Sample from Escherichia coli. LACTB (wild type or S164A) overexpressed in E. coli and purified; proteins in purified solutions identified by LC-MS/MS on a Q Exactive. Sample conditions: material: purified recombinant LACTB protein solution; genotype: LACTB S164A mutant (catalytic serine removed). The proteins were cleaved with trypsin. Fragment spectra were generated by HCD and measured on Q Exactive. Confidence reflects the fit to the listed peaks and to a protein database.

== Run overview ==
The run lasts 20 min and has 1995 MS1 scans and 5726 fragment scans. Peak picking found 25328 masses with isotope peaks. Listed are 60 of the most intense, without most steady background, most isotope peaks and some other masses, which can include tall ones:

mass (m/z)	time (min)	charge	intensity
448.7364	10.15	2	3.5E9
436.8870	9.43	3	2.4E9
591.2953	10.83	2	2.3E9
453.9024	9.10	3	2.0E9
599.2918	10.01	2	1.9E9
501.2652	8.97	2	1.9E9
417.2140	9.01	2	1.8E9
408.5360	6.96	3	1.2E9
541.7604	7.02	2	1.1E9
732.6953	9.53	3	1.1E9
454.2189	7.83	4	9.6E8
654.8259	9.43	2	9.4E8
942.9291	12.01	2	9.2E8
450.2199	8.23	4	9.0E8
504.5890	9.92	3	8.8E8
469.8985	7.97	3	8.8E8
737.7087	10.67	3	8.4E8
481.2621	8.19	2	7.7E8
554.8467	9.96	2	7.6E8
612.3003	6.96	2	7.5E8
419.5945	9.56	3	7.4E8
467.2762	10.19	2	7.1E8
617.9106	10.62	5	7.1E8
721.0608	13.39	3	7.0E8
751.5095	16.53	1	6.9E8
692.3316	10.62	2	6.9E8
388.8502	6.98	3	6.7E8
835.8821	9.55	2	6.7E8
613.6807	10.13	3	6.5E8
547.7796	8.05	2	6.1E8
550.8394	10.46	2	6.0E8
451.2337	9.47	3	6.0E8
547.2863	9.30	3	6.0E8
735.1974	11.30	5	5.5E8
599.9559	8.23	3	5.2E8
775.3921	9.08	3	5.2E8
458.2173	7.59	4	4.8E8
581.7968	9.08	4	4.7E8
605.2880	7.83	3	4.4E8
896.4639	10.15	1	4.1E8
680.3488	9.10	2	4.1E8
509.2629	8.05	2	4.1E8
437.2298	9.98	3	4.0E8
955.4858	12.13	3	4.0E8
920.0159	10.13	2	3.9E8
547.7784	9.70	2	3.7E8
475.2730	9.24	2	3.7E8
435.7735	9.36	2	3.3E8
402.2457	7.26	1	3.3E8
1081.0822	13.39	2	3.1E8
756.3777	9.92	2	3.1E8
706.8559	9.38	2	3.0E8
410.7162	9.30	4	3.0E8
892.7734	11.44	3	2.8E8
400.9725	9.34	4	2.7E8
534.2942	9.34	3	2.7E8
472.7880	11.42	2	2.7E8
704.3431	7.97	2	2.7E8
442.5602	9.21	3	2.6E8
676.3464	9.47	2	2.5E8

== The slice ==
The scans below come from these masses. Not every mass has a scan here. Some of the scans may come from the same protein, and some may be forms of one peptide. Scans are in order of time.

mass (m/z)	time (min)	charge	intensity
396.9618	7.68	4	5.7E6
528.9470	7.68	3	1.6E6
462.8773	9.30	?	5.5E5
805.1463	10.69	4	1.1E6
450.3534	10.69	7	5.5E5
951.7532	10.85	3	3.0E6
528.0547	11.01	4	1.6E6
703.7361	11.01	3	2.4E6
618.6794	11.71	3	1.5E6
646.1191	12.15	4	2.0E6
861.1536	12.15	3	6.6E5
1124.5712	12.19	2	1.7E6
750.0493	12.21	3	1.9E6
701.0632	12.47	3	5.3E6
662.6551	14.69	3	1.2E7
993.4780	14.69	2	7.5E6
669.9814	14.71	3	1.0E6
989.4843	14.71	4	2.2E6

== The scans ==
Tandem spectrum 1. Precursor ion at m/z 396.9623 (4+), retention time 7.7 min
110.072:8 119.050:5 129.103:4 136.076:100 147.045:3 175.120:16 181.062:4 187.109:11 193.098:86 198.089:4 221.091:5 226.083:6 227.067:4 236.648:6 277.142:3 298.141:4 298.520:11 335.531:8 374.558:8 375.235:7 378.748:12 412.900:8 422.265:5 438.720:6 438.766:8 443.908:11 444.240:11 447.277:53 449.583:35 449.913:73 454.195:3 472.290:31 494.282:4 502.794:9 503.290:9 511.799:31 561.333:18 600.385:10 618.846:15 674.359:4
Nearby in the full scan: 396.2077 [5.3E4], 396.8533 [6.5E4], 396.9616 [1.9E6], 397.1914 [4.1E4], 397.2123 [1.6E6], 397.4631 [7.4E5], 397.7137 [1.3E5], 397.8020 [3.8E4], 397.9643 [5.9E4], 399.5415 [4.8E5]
Peptide call: GYQDVEHRKPSIR, 0.99
Protein: Bifunctional polymyxin resistance protein ArnA (arnA, P77398)
Peak annotations:
- 136.076: imm. Y
- 193.098: a2
- 447.277: y7++
- 511.799: y8++
- 472.290: y4
- 561.333: y9++
- 175.120: y1
- 618.846: y10++
- 378.748: y6++
- 298.520: y7+++
- 600.385: y5
- 502.794: y8-H2O++
- 503.290: y8-NH3++
- 374.558: y9+++
- 110.072: imm. H
- 438.766: y7-NH3++
- 412.900: y10+++
- 375.235: y3
- 236.648: y4++
- 221.091: b2
- 422.265: int. HRK
- 674.359: y11-NH3++

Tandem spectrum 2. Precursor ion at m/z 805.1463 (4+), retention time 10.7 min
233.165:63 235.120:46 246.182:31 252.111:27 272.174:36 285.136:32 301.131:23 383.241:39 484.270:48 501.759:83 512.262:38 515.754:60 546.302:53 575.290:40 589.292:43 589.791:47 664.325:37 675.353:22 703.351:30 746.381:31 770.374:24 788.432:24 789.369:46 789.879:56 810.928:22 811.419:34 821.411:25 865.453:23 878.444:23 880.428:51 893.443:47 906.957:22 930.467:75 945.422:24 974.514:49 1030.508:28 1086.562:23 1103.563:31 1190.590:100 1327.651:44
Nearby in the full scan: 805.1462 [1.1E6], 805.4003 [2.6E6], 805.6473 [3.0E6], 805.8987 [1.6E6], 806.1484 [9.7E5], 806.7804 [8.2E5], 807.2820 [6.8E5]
Peptide call: FLNHPHFHFVEGDISIHSEWIEYHVK, 0.99
Protein: Bifunctional polymyxin resistance protein ArnA (arnA, P77398)
Peak annotations:
- 1190.590: y9
- 233.165: a2
- 515.754: b8++
- 546.302: y4
- 880.428: b15-H2O++
- 974.514: y7
- 484.270: a4
- 893.443: b7
- 589.791: b9++ isotope
- 789.369: b13++
- 235.120: int. HP
- 1327.651: y10
- 589.292: b9++
- 383.241: y3
- 512.262: b4
- 664.325: y10++
- 285.136: int. HF
- 746.381: b6
- 1103.563: y8
- 246.182: y2
- 703.351: b11++
- 1030.508: b8
- 252.111: int. NH
- 788.432: y6
- 301.131: int. YH
- 865.453: a7
- 878.444: y14++
- 906.957: y15++
- 675.353: y5

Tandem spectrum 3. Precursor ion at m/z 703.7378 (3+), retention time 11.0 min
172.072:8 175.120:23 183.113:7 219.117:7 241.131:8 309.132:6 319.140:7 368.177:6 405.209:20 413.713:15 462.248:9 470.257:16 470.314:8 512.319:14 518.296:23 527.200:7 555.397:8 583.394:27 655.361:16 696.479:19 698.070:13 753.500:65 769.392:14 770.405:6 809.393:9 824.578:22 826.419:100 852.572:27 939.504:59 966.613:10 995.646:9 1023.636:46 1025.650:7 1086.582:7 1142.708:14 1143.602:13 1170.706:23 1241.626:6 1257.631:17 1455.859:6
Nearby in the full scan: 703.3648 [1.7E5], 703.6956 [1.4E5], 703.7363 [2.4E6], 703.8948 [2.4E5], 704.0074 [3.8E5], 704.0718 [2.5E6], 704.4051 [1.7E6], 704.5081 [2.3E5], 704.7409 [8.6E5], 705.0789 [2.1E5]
Peptide call: TRVLILGVNGFIGNHLTER, 0.99
Protein: Bifunctional polymyxin resistance protein ArnA (arnA, P77398)
Peak annotations:
- 826.419: y7
- 753.500: b7
- 939.504: y8
- 1023.636: b10
- 583.394: b5
- 852.572: b8
- 175.120: y1
- 518.296: y4
- 1170.706: b11
- 824.578: a8
- 405.209: y3
- 696.479: b6
- 1257.631: y11
- 655.361: y5
- 470.257: y8++
- 413.713: y7++
- 1142.708: a11
- 769.392: y6
- 512.319: b10++
- 1143.602: y10
- 698.070: p-NH3+++
- 966.613: b9
- 995.646: a10
- 809.393: y7-NH3
- 470.314: b4
- 241.131: b2-NH3
- 172.072: int. NG
- 555.397: a5
- 319.140: int. NGF
- 1086.582: y9
- 309.132: int. GNH

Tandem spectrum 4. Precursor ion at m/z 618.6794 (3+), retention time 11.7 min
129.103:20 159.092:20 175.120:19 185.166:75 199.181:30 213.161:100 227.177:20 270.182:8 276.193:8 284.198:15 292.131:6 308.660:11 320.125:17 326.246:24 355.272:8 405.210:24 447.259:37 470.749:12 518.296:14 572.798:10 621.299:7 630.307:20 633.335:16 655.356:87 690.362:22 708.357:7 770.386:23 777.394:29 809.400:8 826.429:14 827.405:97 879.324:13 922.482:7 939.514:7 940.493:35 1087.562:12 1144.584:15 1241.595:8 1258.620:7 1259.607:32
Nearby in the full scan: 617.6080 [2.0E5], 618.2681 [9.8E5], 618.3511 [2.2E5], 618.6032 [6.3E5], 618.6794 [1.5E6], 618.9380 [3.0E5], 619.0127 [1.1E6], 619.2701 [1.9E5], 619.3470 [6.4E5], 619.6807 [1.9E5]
Against scan 3, this peptide measures about 255.18 Da lighter. The peaks in common include scan 3's y1, y3, y4 and y5.
Peptide call: VLILGVN[+0.9840]GFIGN[+0.9840]HLTER, 0.98
Protein: Bifunctional polymyxin resistance protein ArnA (arnA, P77398)
Peak annotations:
- 213.161: b2
- 827.405: y7
- 655.356: y5
- 185.166: a2
- 940.493: y8
- 1259.607: y11
- 199.181: int. LI-CO
- 405.210: y3
- 326.246: b3
- 770.386: y6
- 227.177: int. LI
- 630.307: y11++
- 175.120: y1
- 320.125: int. N[+0.9840]GF
- 284.198: int. ILG
- 1144.584: y10
- 518.296: y4
- 1087.562: y9
- 470.749: y8++
- 572.798: y10++
- 270.182: int. LGV
- 1241.595: y11-H2O
- 809.400: y7-H2O
- 621.299: y11-H2O++
- 708.357: y13++
- 922.482: y8-H2O

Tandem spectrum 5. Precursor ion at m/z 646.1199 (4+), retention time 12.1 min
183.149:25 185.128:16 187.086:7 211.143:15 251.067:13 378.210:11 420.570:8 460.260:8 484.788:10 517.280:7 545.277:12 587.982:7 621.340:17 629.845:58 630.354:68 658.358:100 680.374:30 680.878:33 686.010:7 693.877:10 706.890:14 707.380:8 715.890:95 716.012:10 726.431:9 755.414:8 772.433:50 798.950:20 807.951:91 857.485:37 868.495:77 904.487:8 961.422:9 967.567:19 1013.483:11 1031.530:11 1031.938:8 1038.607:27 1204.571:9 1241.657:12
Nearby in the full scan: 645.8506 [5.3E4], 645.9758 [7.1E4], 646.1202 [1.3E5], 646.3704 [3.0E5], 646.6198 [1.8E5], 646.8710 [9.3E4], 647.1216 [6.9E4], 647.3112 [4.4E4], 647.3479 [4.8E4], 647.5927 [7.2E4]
Peptide call: KCDVVLPLVAIATPIEYTRNPLR, 0.90
Protein: Bifunctional polymyxin resistance protein ArnA (arnA, P77398)
Peak annotations:
- 658.358: b6
- 715.890: y12++
- 807.951: y14++
- 868.495: b8
- 629.845: y10++
- 772.433: y13++
- 857.485: y15++
- 680.878: y11++ isotope
- 680.374: y11++
- 1038.607: b10
- 183.149: int. LP-CO
- 798.950: y14-H2O++
- 967.567: b9
- 621.340: y10-NH3++
- 185.128: int. AI
- 211.143: int. LP
- 706.890: y12-H2O++
- 545.277: b5
- 1241.657: y10-NH3
- 1031.530: y8-NH3
- 378.210: b7++
- 707.380: y12-NH3++
- 755.414: b7
- 460.260: y7++
- 517.280: a5

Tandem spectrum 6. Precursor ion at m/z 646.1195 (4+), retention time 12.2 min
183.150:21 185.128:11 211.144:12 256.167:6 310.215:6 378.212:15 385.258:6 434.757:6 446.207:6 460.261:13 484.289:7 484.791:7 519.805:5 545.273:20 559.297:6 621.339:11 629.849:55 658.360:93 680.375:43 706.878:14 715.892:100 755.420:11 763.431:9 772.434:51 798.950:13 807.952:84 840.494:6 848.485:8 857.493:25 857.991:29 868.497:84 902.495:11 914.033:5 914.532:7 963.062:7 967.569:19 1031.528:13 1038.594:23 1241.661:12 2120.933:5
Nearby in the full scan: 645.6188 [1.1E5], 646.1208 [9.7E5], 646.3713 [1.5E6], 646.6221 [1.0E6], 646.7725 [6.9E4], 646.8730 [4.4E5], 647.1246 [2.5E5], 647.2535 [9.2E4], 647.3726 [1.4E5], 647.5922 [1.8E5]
Same precursor as scan 5 and at about the same time. Recurring here: scan 5's b10, y7++, y10++, y11++, y12++, y13++, y14++ and y15++.
Peptide call: KCDVVLPLVAIATPIEYTRNPLR, 0.99
Protein: Bifunctional polymyxin resistance protein ArnA (arnA, P77398)
Peak annotations:
- 715.892: y12++
- 658.360: b6
- 868.497: b8
- 807.952: y14++
- 629.849: y10++
- 772.434: y13++
- 680.375: y11++
- 857.991: y15++ isotope
- 857.493: y15++
- 1038.594: b10
- 183.150: int. LP-CO
- 545.273: b5
- 967.569: b9
- 378.212: b7++
- 706.878: y12-H2O++
- 460.261: y7++
- 1031.528: y8-NH3
- 798.950: y14-H2O++
- 211.144: int. LP
- 1241.661: y10-NH3
- 185.128: int. AI
- 621.339: y10-NH3++
- 755.420: b7
- 902.495: y7-NH3
- 763.431: y13-H2O++
- 848.485: y15-H2O++
- 914.532: y16++ isotope
- 484.791: b9++ isotope
- 484.289: b9++
- 446.207: b4
- 256.167: int. AIA
- 310.215: int. VLP
- 385.258: y3
- 434.757: b8++
- 914.033: y16++
- 519.805: b10++

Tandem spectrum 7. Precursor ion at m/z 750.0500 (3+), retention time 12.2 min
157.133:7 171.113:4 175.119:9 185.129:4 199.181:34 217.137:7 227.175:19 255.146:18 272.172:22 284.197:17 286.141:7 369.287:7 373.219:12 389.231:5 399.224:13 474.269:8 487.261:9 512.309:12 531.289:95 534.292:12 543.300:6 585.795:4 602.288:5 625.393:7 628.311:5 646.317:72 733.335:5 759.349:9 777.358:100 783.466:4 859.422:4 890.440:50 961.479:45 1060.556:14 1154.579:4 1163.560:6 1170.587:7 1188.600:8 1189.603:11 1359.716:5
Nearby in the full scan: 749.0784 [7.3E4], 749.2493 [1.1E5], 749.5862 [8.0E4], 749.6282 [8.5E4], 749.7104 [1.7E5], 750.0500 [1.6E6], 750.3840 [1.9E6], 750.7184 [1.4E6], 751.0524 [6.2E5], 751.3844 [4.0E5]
Peptide call: IIGIDLGTTNSCVAIMDGTTPR, 0.99
Protein: Chaperone protein DnaK (dnaK, P0A6Z0)
Peak annotations:
- 777.358: y7
- 531.289: y5
- 646.317: y6
- 890.440: y8
- 961.479: y9
- 199.181: a2
- 272.172: y2
- 227.175: b2
- 255.146: y2-NH3
- 284.197: b3
- 1060.556: y10
- 399.224: int. IGID
- 373.219: y3
- 512.309: b5
- 1189.603: b12 isotope
- 759.349: y7-H2O
- 175.119: y1
- 1188.600: b12
- 474.269: y4
- 286.141: int. GID
- 157.133: int. AI-CO
- 1170.587: b12-H2O
- 625.393: b6
- 1163.560: y11
- 628.311: y6-H2O
- 783.466: b8
- 185.129: int. AI
- 171.113: int. IG

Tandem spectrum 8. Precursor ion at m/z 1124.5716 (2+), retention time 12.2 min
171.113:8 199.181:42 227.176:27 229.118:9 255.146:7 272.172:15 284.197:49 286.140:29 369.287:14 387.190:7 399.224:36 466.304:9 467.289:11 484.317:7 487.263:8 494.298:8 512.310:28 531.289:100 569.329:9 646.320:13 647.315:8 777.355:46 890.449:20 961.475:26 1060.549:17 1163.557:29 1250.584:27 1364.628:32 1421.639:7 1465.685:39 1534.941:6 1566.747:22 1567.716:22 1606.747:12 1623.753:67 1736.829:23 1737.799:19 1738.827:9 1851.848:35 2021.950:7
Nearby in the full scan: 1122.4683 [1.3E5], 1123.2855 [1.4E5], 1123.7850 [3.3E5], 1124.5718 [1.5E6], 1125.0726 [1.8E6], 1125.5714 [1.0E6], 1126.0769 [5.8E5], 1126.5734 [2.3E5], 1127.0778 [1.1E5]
Same neutral mass as scan 7, in a different charge state and at about the same time. The peaks in common include scan 7's y2, y5, y6, y7, y8, y9, y10 and y11.
Peptide call: IIGIDLGTTNSCVAIMDGTTPR, 0.99
Protein: Chaperone protein DnaK (dnaK, P0A6Z0)
Peak annotations:
- 531.289: y5
- 1623.753: y16
- 284.197: b3
- 777.355: y7
- 199.181: a2
- 1465.685: y14
- 399.224: int. IGID
- 1851.848: y18
- 1364.628: y13
- 286.140: int. GID
- 1163.557: y11
- 512.310: b5
- 227.176: b2
- 1250.584: y12
- 961.475: y9
- 1736.829: y17
- 1566.747: y15
- 890.449: y8
- 1060.549: y10
- 272.172: y2
- 646.320: y6
- 1606.747: y16-NH3
- 229.118: int. ID
- 494.298: b5-H2O
- 171.113: int. IG
- 2021.950: y20
- 387.190: int. DLGT
- 484.317: a5
- 255.146: y2-NH3

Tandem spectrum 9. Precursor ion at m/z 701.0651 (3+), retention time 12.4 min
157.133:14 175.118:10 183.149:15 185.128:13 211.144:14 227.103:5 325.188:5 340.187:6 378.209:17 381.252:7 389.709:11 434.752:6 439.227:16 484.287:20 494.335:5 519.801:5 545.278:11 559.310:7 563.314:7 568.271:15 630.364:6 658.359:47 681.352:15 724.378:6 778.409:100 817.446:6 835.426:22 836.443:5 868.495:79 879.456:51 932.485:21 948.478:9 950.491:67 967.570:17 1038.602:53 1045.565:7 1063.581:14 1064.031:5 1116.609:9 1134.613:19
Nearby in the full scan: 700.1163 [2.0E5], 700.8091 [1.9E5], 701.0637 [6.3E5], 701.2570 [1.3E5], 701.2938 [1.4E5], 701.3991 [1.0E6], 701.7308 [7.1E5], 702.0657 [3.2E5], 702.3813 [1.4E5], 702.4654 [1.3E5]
Compared with scan 6, this peptide measures about 480.28 Da lighter. Recurring here: that scan's b6, b7++, b8, b8++, b9, b9++, b10 and b10++. Shifted by that mass, divided by the ion's charge: scan 6's y10++ to 389.709 (y6++ here).
Peptide call: KCDVVLPLVAIATPIEYTR, 0.99
Protein: Bifunctional polymyxin resistance protein ArnA (arnA, P77398)
Peak annotations:
- 778.409: y6
- 868.495: b8
- 950.491: y8
- 1038.602: b10
- 879.456: y7
- 658.359: b6
- 932.485: y8-H2O
- 484.287: b9++
- 1134.613: y10
- 378.209: b7++
- 967.570: b9
- 439.227: y3
- 183.149: int. LP-CO
- 681.352: y5
- 568.271: y4
- 211.144: int. LP
- 1063.581: y9
- 157.133: int. AI-CO
- 185.128: int. AI
- 389.709: y6++
- 545.278: b5
- 175.118: y1
- 1116.609: y10-H2O
- 1045.565: y9-H2O
- 381.252: int. PLVA
- 630.364: a6
- 434.752: b8++
- 340.187: int. PIE
- 494.335: int. PLVAI
- 519.801: b10++

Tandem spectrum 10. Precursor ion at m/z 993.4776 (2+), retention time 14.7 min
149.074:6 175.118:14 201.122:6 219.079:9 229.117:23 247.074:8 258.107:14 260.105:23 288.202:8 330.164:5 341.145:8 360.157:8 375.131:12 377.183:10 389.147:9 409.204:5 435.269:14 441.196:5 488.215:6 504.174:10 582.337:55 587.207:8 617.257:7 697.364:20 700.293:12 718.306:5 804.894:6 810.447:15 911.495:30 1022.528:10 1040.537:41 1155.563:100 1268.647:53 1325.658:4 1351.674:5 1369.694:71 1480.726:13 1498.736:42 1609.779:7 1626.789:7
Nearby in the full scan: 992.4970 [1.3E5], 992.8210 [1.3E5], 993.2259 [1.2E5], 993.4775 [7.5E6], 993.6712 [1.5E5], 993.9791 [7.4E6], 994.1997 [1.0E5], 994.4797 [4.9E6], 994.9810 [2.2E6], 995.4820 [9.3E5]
Peptide call: IDMQETIDETLDFFLR, 0.99
Protein: Bifunctional polymyxin resistance protein ArnA (arnA, P77398)
Peak annotations:
- 1155.563: y9
- 1369.694: y11
- 582.337: y4
- 1268.647: y10
- 1498.736: y12
- 1040.537: y8
- 911.495: y7
- 229.117: b2
- 260.105: int. MQ
- 697.364: y5
- 810.447: y6
- 258.107: int. QE
- 175.118: y1
- 435.269: y3
- 1480.726: y12-H2O
- 375.131: int. DMQ
- 700.293: b6-H2O
- 1022.528: y8-H2O
- 504.174: int. DMQE
- 389.147: int. MQE
- 219.079: int. DM-CO
- 360.157: b3
- 247.074: int. DM
- 288.202: y2
- 1626.789: y13
- 617.257: b5
- 1609.779: y13-NH3
- 488.215: b4
- 804.894: y13-H2O++
- 201.122: a2
- 330.164: int. TID
- 1351.674: y11-H2O
- 718.306: b6

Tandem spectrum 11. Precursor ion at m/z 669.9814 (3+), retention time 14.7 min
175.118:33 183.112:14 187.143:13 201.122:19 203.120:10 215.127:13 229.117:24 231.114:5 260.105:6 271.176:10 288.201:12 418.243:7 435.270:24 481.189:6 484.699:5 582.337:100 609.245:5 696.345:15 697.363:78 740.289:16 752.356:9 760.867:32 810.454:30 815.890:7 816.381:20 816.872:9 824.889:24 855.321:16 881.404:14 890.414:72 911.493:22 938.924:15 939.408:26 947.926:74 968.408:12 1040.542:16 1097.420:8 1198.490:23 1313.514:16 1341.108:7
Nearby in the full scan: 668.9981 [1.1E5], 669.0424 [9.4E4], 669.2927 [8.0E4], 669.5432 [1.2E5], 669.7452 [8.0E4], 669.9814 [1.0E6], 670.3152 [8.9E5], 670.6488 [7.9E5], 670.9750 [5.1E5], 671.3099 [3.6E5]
Compared with scan 10, the neutral mass is about 21.98 Da heavier. Shared peaks include that scan's y1, y2, y3, y4, y5, y6, y7 and y8.
Peptide call: IDMQETIDETLDFFLR with a sodium ion in place of a proton (+21.982 Da) (unlocalised), 0.90
Protein: Bifunctional polymyxin resistance protein ArnA (arnA, P77398)
Peak annotations:
- 582.337: y4
- 697.363: y5
- 947.926: y15++
- 890.414: y14++
- 175.118: y1
- 760.867: y12++
- 810.454: y6
- 939.408: y15-NH3++
- 824.889: y13++
- 435.270: y3
- 229.117: b2
- 1198.490: b10
- 911.493: y7
- 816.381: y13-NH3++
- 201.122: a2
- 1040.542: y8
- 938.924: y15-H2O++
- 696.345: y11++
- 881.404: y14-H2O++
- 968.408: b8
- 288.201: y2
- 271.176: y2-NH3
- 752.356: y12-NH3++
- 815.890: y13-H2O++
- 418.243: y3-NH3
- 260.105: int. MQ
- 481.189: int. ETID[+21.9819]

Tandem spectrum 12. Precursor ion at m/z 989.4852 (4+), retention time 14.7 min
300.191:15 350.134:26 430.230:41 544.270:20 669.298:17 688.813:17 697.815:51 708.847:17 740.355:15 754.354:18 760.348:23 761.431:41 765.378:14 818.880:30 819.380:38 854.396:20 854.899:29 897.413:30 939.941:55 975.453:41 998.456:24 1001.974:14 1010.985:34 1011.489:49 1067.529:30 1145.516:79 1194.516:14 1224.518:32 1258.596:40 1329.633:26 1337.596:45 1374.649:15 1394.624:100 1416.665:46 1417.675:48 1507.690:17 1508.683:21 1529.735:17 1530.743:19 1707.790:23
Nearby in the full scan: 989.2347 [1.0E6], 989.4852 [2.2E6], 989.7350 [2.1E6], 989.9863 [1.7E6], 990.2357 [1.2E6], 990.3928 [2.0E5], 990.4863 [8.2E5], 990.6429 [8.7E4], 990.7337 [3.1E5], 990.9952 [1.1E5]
Peptide call: TVVFAYHDMGCLGIEALLAAGYEISAIFTHTDNPGEK isolated at M+1, 0.99
Protein: Bifunctional polymyxin resistance protein ArnA (arnA, P77398)
Peak annotations:
- 1394.624: b13
- 1145.516: y10
- 939.941: y17++
- 697.815: b13++
- 1011.489: y19++ isotope
- 1417.675: y13 isotope
- 1416.665: y13
- 1337.596: b12
- 975.453: y18++
- 430.230: y4
- 1258.596: y11
- 819.380: b15++ isotope
- 1010.985: y19++
- 1224.518: b11
- 897.413: y8
- 1067.529: y20++
- 818.880: b15++
- 854.899: b16++ isotope
- 1329.633: y12
- 350.134: int. GYE
- 998.456: y9
- 760.348: y7
- 1707.790: b16
- 1508.683: b14 isotope
- 854.396: b16++
- 544.270: y5
- 1530.743: y14 isotope
- 754.354: b14++
- 669.298: b12++
- 1529.735: y14
- 688.813: b13-H2O++
- 708.847: y13++
- 1507.690: b14
- 300.191: b3
- 1001.974: y19-H2O++
- 765.378: y14++

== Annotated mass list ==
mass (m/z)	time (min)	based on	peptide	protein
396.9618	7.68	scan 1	GYQDVEHRKPSIR	arnA
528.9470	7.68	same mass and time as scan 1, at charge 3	GYQDVEHRKPSIR	arnA
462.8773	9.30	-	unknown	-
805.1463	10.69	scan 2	FLNHPHFHFVEGDISIHSEWIEYHVK	arnA
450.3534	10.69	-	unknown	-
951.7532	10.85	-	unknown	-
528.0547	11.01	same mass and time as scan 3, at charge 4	TRVLILGVNGFIGNHLTER	arnA
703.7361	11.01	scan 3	TRVLILGVNGFIGNHLTER	arnA
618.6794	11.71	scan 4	VLILGVN[+0.9840]GFIGN[+0.9840]HLTER	arnA
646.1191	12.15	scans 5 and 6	KCDVVLPLVAIATPIEYTRNPLR	arnA
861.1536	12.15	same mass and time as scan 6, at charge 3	KCDVVLPLVAIATPIEYTRNPLR	arnA
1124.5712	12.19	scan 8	IIGIDLGTTNSCVAIMDGTTPR	dnaK
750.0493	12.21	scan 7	IIGIDLGTTNSCVAIMDGTTPR	dnaK
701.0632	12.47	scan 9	KCDVVLPLVAIATPIEYTR	arnA
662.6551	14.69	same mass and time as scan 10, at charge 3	IDMQETIDETLDFFLR	arnA
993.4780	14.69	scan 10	IDMQETIDETLDFFLR	arnA
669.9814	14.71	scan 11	IDMQETIDETLDFFLR with a sodium ion in place of a proton (+21.982 Da) (unlocalised)	arnA
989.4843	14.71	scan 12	TVVFAYHDMGCLGIEALLAAGYEISAIFTHTDNPGEK isolated at M+1	arnA

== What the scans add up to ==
- Scans 1, 2, 3, 4, 5, 6, 9, 10, 11 and 12: 8 peptides of Bifunctional polymyxin resistance protein ArnA (arnA, P77398). These scans cover residues 3-39, 316-334, 356-404, 612-624 and 636-651 of its 660 residues.